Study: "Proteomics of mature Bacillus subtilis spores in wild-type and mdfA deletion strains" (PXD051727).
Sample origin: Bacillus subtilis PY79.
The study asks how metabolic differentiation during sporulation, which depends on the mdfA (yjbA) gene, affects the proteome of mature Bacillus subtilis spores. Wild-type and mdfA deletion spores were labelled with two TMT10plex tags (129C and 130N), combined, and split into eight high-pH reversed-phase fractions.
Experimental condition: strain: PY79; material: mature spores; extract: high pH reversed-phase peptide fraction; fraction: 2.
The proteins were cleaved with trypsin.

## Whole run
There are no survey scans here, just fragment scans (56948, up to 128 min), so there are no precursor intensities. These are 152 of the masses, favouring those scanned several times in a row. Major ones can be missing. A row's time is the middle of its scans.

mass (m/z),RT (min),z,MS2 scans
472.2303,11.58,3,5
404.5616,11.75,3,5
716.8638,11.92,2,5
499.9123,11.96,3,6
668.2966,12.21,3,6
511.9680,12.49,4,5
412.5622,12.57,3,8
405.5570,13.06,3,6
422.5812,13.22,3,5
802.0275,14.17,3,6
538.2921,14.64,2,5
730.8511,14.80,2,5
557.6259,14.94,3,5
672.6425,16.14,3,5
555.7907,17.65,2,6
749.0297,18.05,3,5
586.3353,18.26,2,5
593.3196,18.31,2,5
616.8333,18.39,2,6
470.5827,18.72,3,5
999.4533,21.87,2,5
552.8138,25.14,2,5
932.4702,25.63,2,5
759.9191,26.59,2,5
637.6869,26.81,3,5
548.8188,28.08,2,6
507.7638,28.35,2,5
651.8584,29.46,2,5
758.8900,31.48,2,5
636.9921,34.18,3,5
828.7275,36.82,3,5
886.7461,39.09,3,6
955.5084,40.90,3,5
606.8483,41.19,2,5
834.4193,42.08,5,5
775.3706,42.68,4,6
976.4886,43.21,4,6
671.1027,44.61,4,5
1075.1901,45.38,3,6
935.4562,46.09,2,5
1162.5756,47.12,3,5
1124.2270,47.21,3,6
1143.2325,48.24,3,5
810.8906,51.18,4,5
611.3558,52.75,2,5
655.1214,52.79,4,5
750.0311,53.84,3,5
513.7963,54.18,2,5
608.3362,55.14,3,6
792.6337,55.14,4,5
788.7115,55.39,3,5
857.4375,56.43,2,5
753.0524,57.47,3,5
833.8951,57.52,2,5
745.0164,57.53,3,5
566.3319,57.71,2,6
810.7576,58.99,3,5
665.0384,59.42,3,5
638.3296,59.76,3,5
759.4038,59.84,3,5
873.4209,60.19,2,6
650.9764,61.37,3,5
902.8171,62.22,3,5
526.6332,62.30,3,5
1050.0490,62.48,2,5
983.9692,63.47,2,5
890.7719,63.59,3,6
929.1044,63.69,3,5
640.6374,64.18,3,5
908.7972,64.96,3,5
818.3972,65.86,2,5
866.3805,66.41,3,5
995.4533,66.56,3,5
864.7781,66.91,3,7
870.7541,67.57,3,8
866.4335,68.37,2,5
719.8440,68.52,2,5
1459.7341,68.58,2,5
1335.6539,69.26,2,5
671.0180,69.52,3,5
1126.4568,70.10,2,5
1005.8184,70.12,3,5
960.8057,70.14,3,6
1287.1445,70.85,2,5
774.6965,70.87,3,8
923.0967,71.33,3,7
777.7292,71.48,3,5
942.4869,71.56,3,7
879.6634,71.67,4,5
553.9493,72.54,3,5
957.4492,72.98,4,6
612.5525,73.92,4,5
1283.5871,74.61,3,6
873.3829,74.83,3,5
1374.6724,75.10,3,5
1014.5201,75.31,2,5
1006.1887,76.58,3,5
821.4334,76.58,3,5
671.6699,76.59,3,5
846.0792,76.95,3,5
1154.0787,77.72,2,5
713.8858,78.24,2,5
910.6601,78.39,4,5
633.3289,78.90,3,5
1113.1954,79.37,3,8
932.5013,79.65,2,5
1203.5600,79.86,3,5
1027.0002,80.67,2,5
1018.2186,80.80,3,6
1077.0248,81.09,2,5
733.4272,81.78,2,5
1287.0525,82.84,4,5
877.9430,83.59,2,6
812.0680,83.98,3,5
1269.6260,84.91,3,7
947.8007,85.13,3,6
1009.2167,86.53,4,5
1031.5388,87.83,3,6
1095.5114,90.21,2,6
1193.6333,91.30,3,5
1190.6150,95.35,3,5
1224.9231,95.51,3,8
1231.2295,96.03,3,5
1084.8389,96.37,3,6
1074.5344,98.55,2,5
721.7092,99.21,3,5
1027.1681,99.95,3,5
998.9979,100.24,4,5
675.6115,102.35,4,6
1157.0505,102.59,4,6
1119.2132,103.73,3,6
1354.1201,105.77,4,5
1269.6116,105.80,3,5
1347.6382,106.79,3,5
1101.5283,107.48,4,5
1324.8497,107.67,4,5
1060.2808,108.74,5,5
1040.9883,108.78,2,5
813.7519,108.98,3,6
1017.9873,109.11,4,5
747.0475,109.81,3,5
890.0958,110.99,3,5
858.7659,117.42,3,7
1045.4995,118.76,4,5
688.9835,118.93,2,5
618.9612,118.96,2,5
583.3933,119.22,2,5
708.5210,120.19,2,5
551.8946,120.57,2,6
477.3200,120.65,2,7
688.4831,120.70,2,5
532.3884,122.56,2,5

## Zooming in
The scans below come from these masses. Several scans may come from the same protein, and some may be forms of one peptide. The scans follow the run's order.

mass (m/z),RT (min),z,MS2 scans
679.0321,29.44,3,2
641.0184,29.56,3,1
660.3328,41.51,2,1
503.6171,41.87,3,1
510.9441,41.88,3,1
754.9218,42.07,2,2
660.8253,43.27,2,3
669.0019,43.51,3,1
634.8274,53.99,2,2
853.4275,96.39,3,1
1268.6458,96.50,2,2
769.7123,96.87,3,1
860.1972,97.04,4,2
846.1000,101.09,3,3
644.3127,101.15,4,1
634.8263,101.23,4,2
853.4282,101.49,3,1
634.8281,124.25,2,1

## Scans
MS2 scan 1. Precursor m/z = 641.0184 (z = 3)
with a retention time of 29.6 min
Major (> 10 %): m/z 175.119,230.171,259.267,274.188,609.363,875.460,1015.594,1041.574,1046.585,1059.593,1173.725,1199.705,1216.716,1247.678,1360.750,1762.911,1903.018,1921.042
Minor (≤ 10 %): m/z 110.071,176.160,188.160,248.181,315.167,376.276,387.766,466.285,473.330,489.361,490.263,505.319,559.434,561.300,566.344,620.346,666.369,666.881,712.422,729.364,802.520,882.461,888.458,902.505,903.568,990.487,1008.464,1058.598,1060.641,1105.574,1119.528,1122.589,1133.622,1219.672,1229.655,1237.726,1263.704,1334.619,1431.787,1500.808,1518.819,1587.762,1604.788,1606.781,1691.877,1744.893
Labelled peaks:
- y1 +R, 175.119
- y4 +SVE, 490.263
- y5 +A, 561.300
- y8 +SNL, 875.460
- y9 +D, 990.487
- y10 +E, 1119.528
- y12 +SQ, 1334.619
- b3 +(tmt)-K(tmt)SQ, 802.520
- b4^2+ +E, 466.285
- b5 +D, 1046.585
- b6 +S, 1133.622
- b8 +NL, 1360.750
- b9 +A, 1431.787
- b10 +S, 1518.819
- b7-18, 1229.655
- b10-18, 1500.808
- a1, 559.434
- p, 1921.042
- internal-SNL, 315.167
- cleaved tag, 230.171
ID: (tmt)-K(tmt)SQEDSNLASVER (high, 99%)

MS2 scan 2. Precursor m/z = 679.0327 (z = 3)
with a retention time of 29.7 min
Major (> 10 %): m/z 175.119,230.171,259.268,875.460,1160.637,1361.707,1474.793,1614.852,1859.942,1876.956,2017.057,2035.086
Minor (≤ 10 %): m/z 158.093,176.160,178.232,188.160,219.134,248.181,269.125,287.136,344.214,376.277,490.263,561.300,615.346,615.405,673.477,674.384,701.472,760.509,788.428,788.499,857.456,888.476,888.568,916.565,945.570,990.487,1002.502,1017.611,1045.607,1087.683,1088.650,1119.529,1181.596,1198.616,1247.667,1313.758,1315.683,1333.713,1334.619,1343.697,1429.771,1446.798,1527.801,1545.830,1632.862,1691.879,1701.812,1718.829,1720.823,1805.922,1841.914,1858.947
Against scan 1, the neutral mass is about 114.04 Da heavier. Shared peaks include that scan's y1, y4, y5, y8, y9, y10 and y12. Shifted by that mass: that scan's b3 to 916.565 (b4 here), b5 to 1160.637 (b6 here), b6 to 1247.667 (b7 here), b8 to 1474.793 (b9 here), b9 to 1545.830 (b10 here).
Labelled peaks:
- y1 +R, 175.119
- y4 +SVE, 490.263
- y5 +A, 561.300
- y6 +L, 674.384
- y7 +N, 788.428
- y8 +S, 875.460
- y9 +D, 990.487
- y10 +E, 1119.529
- y12 +SQ, 1334.619
- y13 +K(tmt), 1691.879
- b1 +(tmt)-N, 344.214
- b2 +K(tmt), 701.472
- b3 +S, 788.499
- b4 +Q, 916.565
- b5 +E, 1045.607
- b6 +D, 1160.637
- b7 +S, 1247.667
- b8 +N, 1361.707
- b9 +L, 1474.793
- b10 +A, 1545.830
- b11 +S, 1632.862
- y1-17, 158.093
- y2-17, 287.136
- y8-18, 857.456
- b8-18, 1343.697
- b11-18, 1614.852
- a2, 673.477
- a3, 760.509
- a4, 888.568
- a5, 1017.611
- a8, 1333.713
- a9, 1446.798
- p, 2035.086
- cleaved tag, 230.171
ID: (tmt)-NK(tmt)SQEDSNLASVER (high, 99%)

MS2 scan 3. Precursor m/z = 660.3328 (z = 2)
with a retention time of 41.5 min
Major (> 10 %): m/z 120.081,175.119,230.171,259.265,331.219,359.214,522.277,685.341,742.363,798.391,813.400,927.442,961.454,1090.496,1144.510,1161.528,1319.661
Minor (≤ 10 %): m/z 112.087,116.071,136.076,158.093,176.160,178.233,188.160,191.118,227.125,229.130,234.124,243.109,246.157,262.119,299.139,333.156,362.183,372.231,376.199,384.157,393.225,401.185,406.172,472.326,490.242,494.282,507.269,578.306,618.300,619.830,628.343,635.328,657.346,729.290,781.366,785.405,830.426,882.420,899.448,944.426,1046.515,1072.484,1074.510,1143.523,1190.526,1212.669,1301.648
Labelled peaks:
- y1 +R, 175.119
- y2 +A, 246.157
- y3 +F, 393.225
- y4 +N, 507.269
- y5 +A, 578.306
- y6 +G, 635.328
- y7 +Y, 798.391
- y8 +Y, 961.454
- b1 +(tmt)-E, 359.214
- b2 +Y, 522.277
- b3 +Y, 685.341
- b4 +G, 742.363
- b5 +A, 813.400
- b6 +N, 927.442
- b7 +F, 1074.510
- y1-17, 158.093
- y2-17, 229.130
- y3-17, 376.199
- y4-17, 490.242
- y6-17, 618.300
- y7-17, 781.366
- y8-17, 944.426
- a1, 331.219
- a2, 494.282
- a3, 657.346
- a5, 785.405
- a6, 899.448
- a7, 1046.515
- p, 1319.661
- internal-NF-28, 234.124
- internal-GAN, 243.109
- internal-NF, 262.119
- internal-ANF, 333.156
- internal-YYG, 384.157
- internal-YGAN, 406.172
- R-17 immonium, 112.087
- F immonium, 120.081
- Y immonium, 136.076
- cleaved tag, 230.171
ID: (tmt)-EYYGANFAR (high, 99%)

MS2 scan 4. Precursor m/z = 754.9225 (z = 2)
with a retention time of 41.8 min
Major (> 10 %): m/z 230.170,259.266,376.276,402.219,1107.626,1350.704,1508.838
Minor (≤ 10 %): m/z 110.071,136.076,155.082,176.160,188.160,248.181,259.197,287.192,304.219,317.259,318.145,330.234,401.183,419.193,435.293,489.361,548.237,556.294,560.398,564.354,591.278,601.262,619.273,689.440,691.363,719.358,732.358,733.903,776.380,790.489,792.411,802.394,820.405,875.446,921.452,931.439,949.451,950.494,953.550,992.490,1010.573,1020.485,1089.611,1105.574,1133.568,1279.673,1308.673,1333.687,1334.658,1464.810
Labelled peaks:
- y1 +K(tmt), 376.276
- y2 +I, 489.361
- y3 +A, 560.398
- y4 +E, 689.440
- y5 +T, 790.489
- y6 +Y, 953.550
- y7 +G, 1010.573
- y8 +P, 1107.626
- b1 +(tmt)-G, 287.192
- b2 +D, 402.219
- b4 +PG, 556.294
- b5 +Y, 719.358
- b6 +T, 820.405
- b7 +E, 949.451
- b8 +A, 1020.485
- b9 +I, 1133.568
- y8-18, 1089.611
- b6-18, 802.394
- b7-18, 931.439
- a1, 259.197
- a5, 691.363
- a6, 792.411
- a7, 921.452
- a8, 992.490
- a9, 1105.574
- p, 1508.838
- internal-PG, 155.082
- internal-PGY, 318.145
- internal-PGYT, 419.193
- internal-PGYTE, 548.237
- internal-PGYTEA, 619.273
- Y immonium, 136.076
- cleaved tag, 230.170
ID: (tmt)-GDPGYTEAIK(tmt) (high, 99%)

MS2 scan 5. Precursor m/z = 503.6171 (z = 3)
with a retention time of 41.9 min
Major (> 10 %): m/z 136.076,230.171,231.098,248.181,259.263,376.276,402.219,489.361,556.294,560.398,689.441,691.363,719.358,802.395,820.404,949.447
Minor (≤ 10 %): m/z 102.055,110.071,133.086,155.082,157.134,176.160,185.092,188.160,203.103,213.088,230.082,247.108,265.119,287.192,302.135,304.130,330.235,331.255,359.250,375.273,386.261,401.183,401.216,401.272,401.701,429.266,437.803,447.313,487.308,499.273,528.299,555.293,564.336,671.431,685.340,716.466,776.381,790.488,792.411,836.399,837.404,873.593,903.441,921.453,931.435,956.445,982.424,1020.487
Same neutral mass as scan 4, in a different charge state and at about the same time. Shared peaks include scan 4's b6, b7, b8, y1, y2, y3, y4 and y5.
Labelled peaks:
- y1 +K(tmt), 376.276
- y2 +I, 489.361
- y3 +A, 560.398
- y4 +E, 689.441
- y5 +T, 790.488
- b1 +(tmt)-G, 287.192
- b2 +D, 402.219
- b3 +P, 499.273
- b4 +G, 556.294
- b5 +Y, 719.358
- b6 +T, 820.404
- b7 +E, 949.447
- b8 +A, 1020.487
- y1-17, 359.250
- y4-18, 671.431
- b6-18, 802.395
- b7-18, 931.435
- a4, 528.299
- a5, 691.363
- a6, 792.411
- a7, 921.453
- internal-PG, 155.082
- internal-DP-28, 185.092
- internal-TE-28, 203.103
- internal-DP, 213.088
- internal-TE, 231.098
- internal-YT-18, 247.108
- internal-YT, 265.119
- internal-TEA, 302.135
- E immonium, 102.055
- Y immonium, 136.076
- cleaved tag, 230.171
ID: (tmt)-GDPGYTEAIK(tmt) (high, 99%)

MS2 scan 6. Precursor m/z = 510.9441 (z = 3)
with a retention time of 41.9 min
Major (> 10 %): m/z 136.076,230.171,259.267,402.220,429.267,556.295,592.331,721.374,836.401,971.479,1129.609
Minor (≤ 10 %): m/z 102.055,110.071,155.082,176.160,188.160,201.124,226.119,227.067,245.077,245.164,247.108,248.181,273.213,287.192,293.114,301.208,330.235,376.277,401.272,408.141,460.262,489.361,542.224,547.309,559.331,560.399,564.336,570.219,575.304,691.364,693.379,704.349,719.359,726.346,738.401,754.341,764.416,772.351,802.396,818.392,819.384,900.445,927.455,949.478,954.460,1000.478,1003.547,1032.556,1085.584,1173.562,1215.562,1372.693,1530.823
Relative to scan 4, this peptide measures about 21.98 Da heavier. Recurring here: that scan's b1, b2, b4, b5, y1, y2 and y3. Shifted by that mass: that scan's y7 to 1032.556, y8 to 1129.609.
Labelled peaks:
- y1 +K(tmt), 376.277
- y2 +I, 489.361
- y3 +A, 560.399
- y7, 1032.556
- y8 +P, 1129.609
- b1 +(tmt)-G, 287.192
- b2 +D, 402.220
- b4 +PG, 556.295
- b5 +Y, 719.359
- b6-18, 802.396
- a5, 691.364
- p, 1530.823
- internal-PGYTE(na), 570.219
- Y immonium, 136.076
- cleaved tag, 230.171
ID: (tmt)-GDPGYTEAIK(tmt) with a sodium ion in place of a proton (+21.982 Da); the site is not settled (fairly high, 90%)

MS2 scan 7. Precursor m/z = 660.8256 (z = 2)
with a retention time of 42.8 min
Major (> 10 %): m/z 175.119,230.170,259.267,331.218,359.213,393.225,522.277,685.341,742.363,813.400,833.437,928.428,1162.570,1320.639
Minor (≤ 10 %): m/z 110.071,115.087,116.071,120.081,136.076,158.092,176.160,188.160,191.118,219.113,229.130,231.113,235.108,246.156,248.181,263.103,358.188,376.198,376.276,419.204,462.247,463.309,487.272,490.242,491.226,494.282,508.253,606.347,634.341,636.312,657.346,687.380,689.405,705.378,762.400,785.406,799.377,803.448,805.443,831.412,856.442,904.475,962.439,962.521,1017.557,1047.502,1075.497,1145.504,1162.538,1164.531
Compared with scan 3, this peptide measures about 0.99 Da heavier. Shared peaks include scan 3's b1, b2, b3, b4, b5, y1, y2 and y3. Moved by the same mass: that scan's b6 to 928.428, b7 to 1075.497, y4 to 508.253, y6 to 636.312, y7 to 799.377.
Labelled peaks:
- y1 +R, 175.119
- y2 +A, 246.156
- y3 +F, 393.225
- y4 +N(deam), 508.253
- y6 +GA, 636.312
- y7 +Y, 799.377
- y8 +Y, 962.439
- b1 +(tmt)-E, 359.213
- b2 +Y, 522.277
- b3 +Y, 685.341
- b4 +G, 742.363
- b5 +A, 813.400
- b6 +N(deam), 928.428
- b7 +F, 1075.497
- y1-17, 158.092
- y2-17, 229.130
- y3-17, 376.198
- y4-18, 490.242
- y4-17, 491.226
- a1, 331.218
- a2, 494.282
- a3, 657.346
- a5, 785.406
- a7, 1047.502
- p, 1320.639
- internal-FA-28, 191.118
- internal-FA, 219.113
- internal-N(deam)F-28, 235.108
- internal-N(deam)F, 263.103
- F immonium, 120.081
- Y immonium, 136.076
- cleaved tag, 230.170
ID: (tmt)-EYYGAN(deam)FAR (high, 99%)

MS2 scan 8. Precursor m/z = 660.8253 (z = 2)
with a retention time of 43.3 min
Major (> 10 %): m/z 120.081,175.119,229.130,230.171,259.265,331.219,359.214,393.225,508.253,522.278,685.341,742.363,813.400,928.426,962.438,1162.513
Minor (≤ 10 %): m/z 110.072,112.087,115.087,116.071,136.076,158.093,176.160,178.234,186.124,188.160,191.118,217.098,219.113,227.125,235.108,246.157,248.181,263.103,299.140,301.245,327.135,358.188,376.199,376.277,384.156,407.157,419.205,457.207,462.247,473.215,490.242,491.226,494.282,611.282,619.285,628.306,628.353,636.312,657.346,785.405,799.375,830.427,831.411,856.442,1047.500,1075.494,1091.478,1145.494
Same precursor as scan 7. Recurring here: scan 7's b7, y1, y2, y3, y4, y6, y7 and y8.
Labelled peaks:
- y1 +R, 175.119
- y2 +A, 246.157
- y3 +F, 393.225
- y4 +N(deam), 508.253
- y6 +GA, 636.312
- y7 +Y, 799.375
- y8 +Y, 962.438
- b1 +(tmt)-E, 359.214
- b2 +Y, 522.278
- b3 +Y, 685.341
- b4 +G, 742.363
- b5 +A, 813.400
- b6 +N(deam), 928.426
- b7 +F, 1075.494
- y1-17, 158.093
- y2-17, 229.130
- y3-17, 376.199
- y4-18, 490.242
- y4-17, 491.226
- y6-17, 619.285
- a1, 331.219
- a2, 494.282
- a3, 657.346
- a5, 785.405
- a7, 1047.500
- internal-FA-28, 191.118
- internal-FA, 219.113
- internal-N(deam)F-28, 235.108
- internal-N(deam)F, 263.103
- internal-YY-28, 299.140
- internal-YY, 327.135
- internal-YYG, 384.156
- internal-YGAN(deam), 407.157
- R-17 immonium, 112.087
- F immonium, 120.081
- Y immonium, 136.076
- cleaved tag, 230.171
ID: (tmt)-EYYGAN(deam)FAR (high, 99%)

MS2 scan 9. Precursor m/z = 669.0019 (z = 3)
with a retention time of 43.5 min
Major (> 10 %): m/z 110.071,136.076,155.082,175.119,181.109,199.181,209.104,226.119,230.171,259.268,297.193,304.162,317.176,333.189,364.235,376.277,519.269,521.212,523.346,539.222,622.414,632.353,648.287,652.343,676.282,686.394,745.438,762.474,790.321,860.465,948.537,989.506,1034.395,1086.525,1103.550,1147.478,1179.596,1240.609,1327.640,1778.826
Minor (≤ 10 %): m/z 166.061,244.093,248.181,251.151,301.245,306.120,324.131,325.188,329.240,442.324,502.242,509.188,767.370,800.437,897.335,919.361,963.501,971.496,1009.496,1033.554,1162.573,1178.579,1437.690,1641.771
Labelled peaks:
- y1 +R, 175.119
- y3 +AS, 333.189
- y4 +W, 519.269
- y5 +L, 632.353
- y6 +L, 745.438
- y7 +D, 860.465
- y8 +E, 989.506
- y9 +N, 1103.550
- y10 +H, 1240.609
- y11 +S, 1327.640
- y14 +ADQ, 1641.771
- y15 +H, 1778.826
- b3 +IIH, 364.235
- y4-17, 502.242
- y8-18, 971.496
- y9-17, 1086.525
- y12-18, 1437.690
- a2, 199.181
- internal-HA-28, 181.109
- internal-HA, 209.104
- internal-DQ, 244.093
- internal-IH, 251.151
- internal-HAD, 324.131
- H immonium, 110.071
ID: IIHADQSHNEDLLWASR (high, 99%)

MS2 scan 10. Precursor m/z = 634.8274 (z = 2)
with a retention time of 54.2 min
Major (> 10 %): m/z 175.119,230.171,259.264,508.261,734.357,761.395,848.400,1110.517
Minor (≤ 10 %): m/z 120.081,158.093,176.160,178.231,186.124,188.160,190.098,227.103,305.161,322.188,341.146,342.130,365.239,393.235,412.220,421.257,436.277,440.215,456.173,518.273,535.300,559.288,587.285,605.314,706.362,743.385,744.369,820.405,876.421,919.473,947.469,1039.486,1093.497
Labelled peaks:
- y1 +R, 175.119
- y2 +F, 322.188
- y3 +V, 421.257
- y4 +N, 535.300
- y6 +PE, 761.395
- y7 +D, 876.421
- b1 +(tmt)-Y, 393.235
- b2 +D, 508.261
- b3 +P, 605.314
- b4 +E, 734.357
- b5 +N, 848.400
- b6 +V, 947.469
- y1-17, 158.093
- y2-17, 305.161
- y4-17, 518.273
- y6-18, 743.385
- y6-17, 744.369
- a1, 365.239
- a4, 706.362
- a5, 820.405
- a6, 919.473
- internal-PE, 227.103
- internal-PEN, 341.146
- internal-DPE, 342.130
- internal-PENV, 440.215
- internal-DPEN, 456.173
- internal-PENVF, 587.285
- F immonium, 120.081
- cleaved tag, 230.171
ID: (tmt)-YDPENVFR (high, 99%)

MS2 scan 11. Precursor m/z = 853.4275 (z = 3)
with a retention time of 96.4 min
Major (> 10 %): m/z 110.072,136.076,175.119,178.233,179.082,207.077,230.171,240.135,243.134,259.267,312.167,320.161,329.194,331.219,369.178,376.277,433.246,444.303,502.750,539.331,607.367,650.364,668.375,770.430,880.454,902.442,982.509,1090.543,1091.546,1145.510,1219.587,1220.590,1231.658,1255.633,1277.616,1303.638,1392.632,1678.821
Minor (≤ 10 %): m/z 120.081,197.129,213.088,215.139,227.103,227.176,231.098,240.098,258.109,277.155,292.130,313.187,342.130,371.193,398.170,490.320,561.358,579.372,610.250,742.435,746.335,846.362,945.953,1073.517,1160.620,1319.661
Labelled peaks: none
ID: none found

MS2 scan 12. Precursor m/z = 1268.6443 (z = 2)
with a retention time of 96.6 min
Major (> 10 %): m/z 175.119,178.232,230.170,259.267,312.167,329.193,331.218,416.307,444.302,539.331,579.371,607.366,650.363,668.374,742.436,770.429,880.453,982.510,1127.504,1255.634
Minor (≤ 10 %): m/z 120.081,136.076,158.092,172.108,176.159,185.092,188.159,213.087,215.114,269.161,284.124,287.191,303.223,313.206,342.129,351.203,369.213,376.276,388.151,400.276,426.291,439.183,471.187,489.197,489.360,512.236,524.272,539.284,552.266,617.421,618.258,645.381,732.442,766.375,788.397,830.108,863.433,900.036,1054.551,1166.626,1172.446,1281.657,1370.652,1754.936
Labelled peaks:
- y1 +R, 175.119
- y3 +PG, 329.193
- y5 +PI, 539.331
- y6 +E, 668.374
- y8 +PD, 880.453
- y11 +FLD, 1255.634
- y12 +D, 1370.652
- b1 +(tmt)-T, 331.218
- b2 +L, 444.302
- b3 +Y, 607.366
- b4 +Y, 770.429
- b6 +PD, 982.510
- b8 +AI, 1166.626
- b9 +D, 1281.657
- y1-17, 158.092
- y2-17, 215.114
- y3-17, 312.167
- y6-18, 650.363
- y7-17, 766.375
- y8-17, 863.433
- b2-18, 426.291
- a1, 303.223
- a2, 416.307
- a3, 579.371
- a4, 742.436
- internal-PD-28, 185.092
- internal-PD, 213.087
- internal-PDA, 284.124
- internal-PDE, 342.129
- internal-PDEP, 439.183
- internal-PDAID, 512.236
- internal-PDEPI, 552.266
- F immonium, 120.081
- Y immonium, 136.076
- cleaved tag, 230.170
ID: (tmt)-TLYYPDAIDFLDPDEPIPGR (high, 99%)

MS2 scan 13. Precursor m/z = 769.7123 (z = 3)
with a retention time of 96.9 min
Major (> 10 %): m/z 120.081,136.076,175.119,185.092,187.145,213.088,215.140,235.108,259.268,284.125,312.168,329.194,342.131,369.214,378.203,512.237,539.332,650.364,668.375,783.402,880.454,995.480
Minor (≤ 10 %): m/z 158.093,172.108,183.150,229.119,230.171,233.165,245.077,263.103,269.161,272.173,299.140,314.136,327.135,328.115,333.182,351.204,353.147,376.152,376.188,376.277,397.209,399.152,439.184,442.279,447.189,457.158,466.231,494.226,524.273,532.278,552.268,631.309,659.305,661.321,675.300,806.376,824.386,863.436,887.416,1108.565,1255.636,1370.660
Relative to scan 12, this peptide measures about 229.16 Da lighter. The peaks in common include that scan's y1, y3, y5, y6, y8, y11 and y12. Moved by the same mass: scan 12's b2 to 215.140, b3 to 378.203.
Labelled peaks:
- y1 +R, 175.119
- y3 +PG, 329.194
- y4 +I, 442.279
- y5 +P, 539.332
- y6 +E, 668.375
- y7 +D, 783.402
- y8 +P, 880.454
- y9 +D, 995.480
- y10 +L, 1108.565
- y11 +F, 1255.636
- y12 +D, 1370.660
- b2 +TL, 215.140
- b3 +Y, 378.203
- b7, 824.386
- y1-17, 158.093
- y3-17, 312.168
- y6-18, 650.364
- y8-17, 863.436
- b7-18, 806.376
- a2, 187.145
- internal-PD-28, 185.092
- internal-PD, 213.088
- internal-ID, 229.119
- internal-DF-28, 235.108
- internal-DE, 245.077
- internal-DF, 263.103
- internal-PDA, 284.125
- internal-YY-28, 299.140
- internal-YY, 327.135
- internal-DPD, 328.115
- internal-PDE, 342.131
- internal-YPD, 376.152
- internal-IDF, 376.188
- internal-PDAI, 397.209
- internal-PDEP, 439.184
- internal-YPDA, 447.189
- internal-DPDE, 457.158
- internal-PDAID, 512.237
- internal-PDEPI, 552.268
- internal-PDAIDF, 659.305
- F immonium, 120.081
- Y immonium, 136.076
ID: TLYYPDAIDFLDPDEPIPGR (high, 99%)

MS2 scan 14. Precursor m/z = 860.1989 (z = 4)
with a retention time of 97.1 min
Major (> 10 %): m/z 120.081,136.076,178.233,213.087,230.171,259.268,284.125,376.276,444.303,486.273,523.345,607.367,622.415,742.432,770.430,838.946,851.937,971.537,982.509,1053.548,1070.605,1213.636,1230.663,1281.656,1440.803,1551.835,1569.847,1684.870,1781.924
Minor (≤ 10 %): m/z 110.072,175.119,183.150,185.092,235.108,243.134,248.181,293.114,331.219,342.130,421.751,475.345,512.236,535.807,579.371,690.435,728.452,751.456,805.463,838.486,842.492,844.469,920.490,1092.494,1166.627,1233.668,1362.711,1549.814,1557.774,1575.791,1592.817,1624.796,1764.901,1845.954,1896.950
Relative to scan 12, this peptide measures about 901.49 Da heavier. Recurring here: scan 12's b1, b2, b3, b4, b6, b8 and b9. Moved by the same mass: that scan's y3 to 1230.663 (y9 here), y5 to 1440.803 (y11 here), y6 to 1569.847 (y12 here), y8 to 1781.924 (y14 here).
Labelled peaks:
- y1 +K(tmt), 376.276
- y2 +V, 475.345
- y4 +QS, 690.435
- y5 +D, 805.463
- y6 +N(deam), 920.490
- y9 +PGR, 1230.663
- y11 +PI, 1440.803
- y12 +E, 1569.847
- y13 +D, 1684.870
- y14 +P, 1781.924
- y15 +D, 1896.950
- b1 +(tmt)-T, 331.219
- b2 +L, 444.303
- b3 +Y, 607.367
- b4 +Y, 770.430
- b6 +PD, 982.509
- b7 +A, 1053.548
- b8 +I, 1166.627
- b9 +D, 1281.656
- y9-17, 1213.636
- y12-18, 1551.835
- y14-17, 1764.901
- a3, 579.371
- a4, 742.432
- internal-PD-28, 185.092
- internal-PD, 213.087
- internal-PDA, 284.125
- internal-PDE, 342.130
- internal-PDAID, 512.236
- F immonium, 120.081
- Y immonium, 136.076
- cleaved tag, 230.171
ID: (tmt)-TLYYPDAIDFLDPDEPIPGRN(deam)DQSVK(tmt) (high, 98%)

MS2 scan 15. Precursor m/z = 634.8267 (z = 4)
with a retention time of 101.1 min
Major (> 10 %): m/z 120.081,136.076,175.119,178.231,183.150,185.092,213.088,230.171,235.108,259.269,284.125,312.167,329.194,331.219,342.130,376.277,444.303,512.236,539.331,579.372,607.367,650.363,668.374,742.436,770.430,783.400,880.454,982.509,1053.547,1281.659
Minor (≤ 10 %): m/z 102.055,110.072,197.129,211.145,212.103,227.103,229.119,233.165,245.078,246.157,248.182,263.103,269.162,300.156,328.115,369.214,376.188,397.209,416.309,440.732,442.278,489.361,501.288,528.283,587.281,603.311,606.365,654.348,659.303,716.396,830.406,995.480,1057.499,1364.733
Same neutral mass as scan 12, at another charge, but 5 min later. Shared peaks include scan 12's b4, b6, b9, y1, y3, y5, y6 and y8.
Labelled peaks:
- y1 +R, 175.119
- y3 +PG, 329.194
- y4 +I, 442.278
- y5 +P, 539.331
- y6 +E, 668.374
- y7 +D, 783.400
- y8 +P, 880.454
- y8^2+, 440.732
- y9 +D, 995.480
- b1 +(tmt)-T, 331.219
- b2 +L, 444.303
- b3 +Y, 607.367
- b4 +Y, 770.430
- b6 +PD, 982.509
- b7 +A, 1053.547
- b9 +ID, 1281.659
- y3-17, 312.167
- y6-18, 650.363
- a2, 416.309
- a3, 579.372
- a4, 742.436
- internal-PI-28, 183.150
- internal-PD-28, 185.092
- internal-PI, 211.145
- internal-PD, 213.088
- internal-EP, 227.103
- internal-ID, 229.119
- internal-DF-28, 235.108
- internal-DE, 245.078
- internal-DF, 263.103
- internal-PDA, 284.125
- internal-DAI, 300.156
- internal-DPD, 328.115
- internal-PDE, 342.130
- internal-IDF, 376.188
- internal-PDAI, 397.209
- internal-PDAID, 512.236
- internal-PDAIDF, 659.303
- E immonium, 102.055
- F immonium, 120.081
- Y immonium, 136.076
- cleaved tag, 230.171
ID: (tmt)-TLYYPDAIDFLDPDEPIPGR (high, 99%)

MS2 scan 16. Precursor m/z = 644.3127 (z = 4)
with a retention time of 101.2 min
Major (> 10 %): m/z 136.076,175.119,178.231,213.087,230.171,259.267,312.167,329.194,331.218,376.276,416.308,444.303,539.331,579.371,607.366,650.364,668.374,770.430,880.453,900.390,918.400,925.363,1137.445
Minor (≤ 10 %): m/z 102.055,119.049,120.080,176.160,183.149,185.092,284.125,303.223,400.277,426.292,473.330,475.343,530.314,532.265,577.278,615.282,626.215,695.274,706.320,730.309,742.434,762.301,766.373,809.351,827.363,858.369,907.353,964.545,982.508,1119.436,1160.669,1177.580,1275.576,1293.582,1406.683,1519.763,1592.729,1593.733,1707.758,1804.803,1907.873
Against scan 15, this peptide measures about 37.94 Da heavier. Shared peaks include that scan's b3, b4, b6, y1, y3, y5, y6 and y8.
Labelled peaks:
- y1 +R, 175.119
- y3 +PG, 329.194
- y5 +PI, 539.331
- y6 +E, 668.374
- y8 +PD, 880.453
- y11 +FLD(ca), 1293.582
- y14 +AID, 1592.729
- y15 +D, 1707.758
- y16 +P, 1804.803
- b1 +(tmt)-T, 331.218
- b2 +L, 444.303
- b3 +Y, 607.366
- b4 +Y, 770.430
- b6 +PD, 982.508
- y3-17, 312.167
- y6-18, 650.364
- y7-17, 766.373
- y11-18, 1275.576
- b2-18, 426.292
- a1, 303.223
- a2, 416.308
- a3, 579.371
- a4, 742.434
- internal-PD-28, 185.092
- internal-PD, 213.087
- internal-PDA, 284.125
- E immonium, 102.055
- F immonium, 120.080
- Y immonium, 136.076
- cleaved tag, 230.171
- y14 isotope, 1593.733
ID: (tmt)-TLYYPDAIDFLDPDEPIPGR and a calcium ion in place of two protons (+37.947 Da), position not fixed by the fragments (fairly high, 90%)

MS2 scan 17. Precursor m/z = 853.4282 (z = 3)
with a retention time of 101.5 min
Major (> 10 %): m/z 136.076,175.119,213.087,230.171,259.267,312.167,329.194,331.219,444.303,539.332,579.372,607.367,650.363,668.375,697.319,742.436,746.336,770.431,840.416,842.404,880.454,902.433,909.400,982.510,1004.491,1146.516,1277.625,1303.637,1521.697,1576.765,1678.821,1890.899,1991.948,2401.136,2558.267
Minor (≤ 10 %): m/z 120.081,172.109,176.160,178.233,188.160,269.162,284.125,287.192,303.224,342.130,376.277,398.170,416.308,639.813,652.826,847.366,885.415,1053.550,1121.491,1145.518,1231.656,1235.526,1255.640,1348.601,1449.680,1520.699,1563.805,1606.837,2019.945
Relative to scan 15, the neutral mass is about 21.99 Da heavier. Recurring here: that scan's b4, b6, b7, y1, y3, y5, y6 and y8. Shifted by that mass: that scan's b9 to 1303.637.
Labelled peaks:
- y1 +R, 175.119
- y3 +PG, 329.194
- y5 +PI, 539.332
- y6 +E, 668.375
- y8 +PD, 880.454
- y11 +FLD, 1255.640
- y14 +AID(na), 1576.765
- b1 +(tmt)-T, 331.219
- b2 +L, 444.303
- b3 +Y, 607.367
- b4 +Y, 770.431
- b6 +PD, 982.510
- b7 +A, 1053.550
- b9 +ID(na), 1303.637
- b11 +FL, 1563.805
- b12 +D, 1678.821
- b14 +PD, 1890.899
- b15 +E, 2019.945
- y3-17, 312.167
- y6-18, 650.363
- a1, 303.224
- a2, 416.308
- a3, 579.372
- a4, 742.436
- a15, 1991.948
- p, 2558.267
- internal-PD, 213.087
- internal-PDA, 284.125
- internal-PDE, 342.130
- internal-ID(na)F, 398.170
- F immonium, 120.081
- Y immonium, 136.076
- cleaved tag, 230.171
ID: (tmt)-TLYYPDAIDFLDPDEPIPGR, carrying a sodium ion in place of a proton (+21.982 Da) at an undetermined site (fairly high, 90%)

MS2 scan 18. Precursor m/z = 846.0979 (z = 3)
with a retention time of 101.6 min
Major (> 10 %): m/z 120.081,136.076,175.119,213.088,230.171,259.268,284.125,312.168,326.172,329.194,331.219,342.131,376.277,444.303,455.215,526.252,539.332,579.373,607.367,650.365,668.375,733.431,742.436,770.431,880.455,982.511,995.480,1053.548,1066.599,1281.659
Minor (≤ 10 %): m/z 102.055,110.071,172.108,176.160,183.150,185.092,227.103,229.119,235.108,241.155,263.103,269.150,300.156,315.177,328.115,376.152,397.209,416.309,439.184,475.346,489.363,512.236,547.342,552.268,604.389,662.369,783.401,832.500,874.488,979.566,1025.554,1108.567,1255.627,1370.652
The same neutral mass as scan 12, in a different charge state, but 5 min later. The peaks in common include scan 12's b9, y1, y3, y5, y6, y8, y11 and y12.
Labelled peaks:
- y1 +R, 175.119
- y3 +PG, 329.194
- y5 +PI, 539.332
- y6 +E, 668.375
- y7 +D, 783.401
- y8 +P, 880.455
- y9 +D, 995.480
- y10 +L, 1108.567
- y11 +F, 1255.627
- y12 +D, 1370.652
- b1 +(tmt)-T, 331.219
- b2 +L, 444.303
- b3 +Y, 607.367
- b4 +Y, 770.431
- b6 +PD, 982.511
- b7 +A, 1053.548
- b9 +ID, 1281.659
- y3-17, 312.168
- y6-18, 650.365
- a2, 416.309
- a3, 579.373
- a4, 742.436
- a7, 1025.554
- internal-PD-28, 185.092
- internal-PD, 213.088
- internal-EP, 227.103
- internal-ID, 229.119
- internal-DF-28, 235.108
- internal-DF, 263.103
- internal-PDA, 284.125
- internal-DAI, 300.156
- internal-LDP, 326.172
- internal-DPD, 328.115
- internal-PDE, 342.131
- internal-YPD, 376.152
- internal-PDAI, 397.209
- internal-PDEP, 439.184
- internal-DEPI, 455.215
- internal-PDAID, 512.236
- internal-PDEPI, 552.268
- E immonium, 102.055
- F immonium, 120.081
- Y immonium, 136.076
- cleaved tag, 230.171
ID: (tmt)-TLYYPDAIDFLDPDEPIPGR (high, 99%)

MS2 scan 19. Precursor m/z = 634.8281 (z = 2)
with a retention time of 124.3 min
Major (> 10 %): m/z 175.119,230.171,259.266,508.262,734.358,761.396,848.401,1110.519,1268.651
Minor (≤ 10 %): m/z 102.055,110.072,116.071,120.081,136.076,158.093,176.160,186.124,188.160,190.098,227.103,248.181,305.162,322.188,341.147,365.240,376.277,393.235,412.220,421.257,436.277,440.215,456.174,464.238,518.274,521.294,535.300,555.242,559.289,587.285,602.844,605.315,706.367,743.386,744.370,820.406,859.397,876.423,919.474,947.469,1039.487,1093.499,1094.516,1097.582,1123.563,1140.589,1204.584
The same precursor as scan 10, but 70 min later. Recurring here: scan 10's b5, b6, y1, y2, y3, y4, y6 and y7.
Labelled peaks:
- y1 +R, 175.119
- y2 +F, 322.188
- y3 +V, 421.257
- y4 +N, 535.300
- y6 +PE, 761.396
- y7 +D, 876.423
- b1 +(tmt)-Y, 393.235
- b2 +D, 508.262
- b3 +P, 605.315
- b4 +E, 734.358
- b5 +N, 848.401
- b6 +V, 947.469
- y1-17, 158.093
- y2-17, 305.162
- y4-17, 518.274
- y6-18, 743.386
- y6-17, 744.370
- y7-17, 859.397
- a1, 365.240
- a4, 706.367
- a5, 820.406
- a6, 919.474
- p, 1268.651
- internal-PE, 227.103
- internal-PEN, 341.147
- internal-PENV, 440.215
- internal-DPEN, 456.174
- internal-PENVF, 587.285
- E immonium, 102.055
- F immonium, 120.081
- Y immonium, 136.076
- cleaved tag, 230.171
ID: (tmt)-YDPENVFR (high, 99%)

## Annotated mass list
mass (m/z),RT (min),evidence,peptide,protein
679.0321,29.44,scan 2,(tmt)-NK(tmt)SQEDSNLASVER,yvdP
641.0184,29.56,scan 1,(tmt)-K(tmt)SQEDSNLASVER,yvdP
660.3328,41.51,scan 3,(tmt)-EYYGANFAR,yvdP
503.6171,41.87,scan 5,(tmt)-GDPGYTEAIK(tmt),yvdP
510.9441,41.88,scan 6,"(tmt)-GDPGYTEAIK(tmt) plus a sodium ion in place of a proton (+21.982 Da), site not determined",yvdP
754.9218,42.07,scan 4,(tmt)-GDPGYTEAIK(tmt),yvdP
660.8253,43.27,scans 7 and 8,(tmt)-EYYGAN(deam)FAR,yvdP
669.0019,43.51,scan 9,IIHADQSHNEDLLWASR,yvdP
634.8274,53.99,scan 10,(tmt)-YDPENVFR,yvdP (or a close relative)
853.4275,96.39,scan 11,unknown,-
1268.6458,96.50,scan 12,(tmt)-TLYYPDAIDFLDPDEPIPGR,yvdP
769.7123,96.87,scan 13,TLYYPDAIDFLDPDEPIPGR,yvdP
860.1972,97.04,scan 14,(tmt)-TLYYPDAIDFLDPDEPIPGRN(deam)DQSVK(tmt),yvdP
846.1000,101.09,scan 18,(tmt)-TLYYPDAIDFLDPDEPIPGR,yvdP
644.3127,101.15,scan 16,(tmt)-TLYYPDAIDFLDPDEPIPGR + a calcium ion in place of two protons (+37.947 Da) (site open),yvdP
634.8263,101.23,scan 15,(tmt)-TLYYPDAIDFLDPDEPIPGR,yvdP
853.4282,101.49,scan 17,(tmt)-TLYYPDAIDFLDPDEPIPGR with a sodium ion in place of a proton (+21.982 Da); the site is not settled,yvdP
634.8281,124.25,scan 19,(tmt)-YDPENVFR,yvdP (or a close relative)

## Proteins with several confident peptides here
- Scans 1, 2, 3, 4, 5, 6, 7, 8, 9, 10, 12, 13, 14, 15, 16, 17, 18 and 19: 8 peptides of Uncharacterized FAD-linked oxidoreductase YvdP (yvdP, O06997). These scans cover residues 14-23, 165-181, 282-307, 375-388, 415-423 and 431-438 of its 447 residues. 1 of the peptides could also come from a close relative.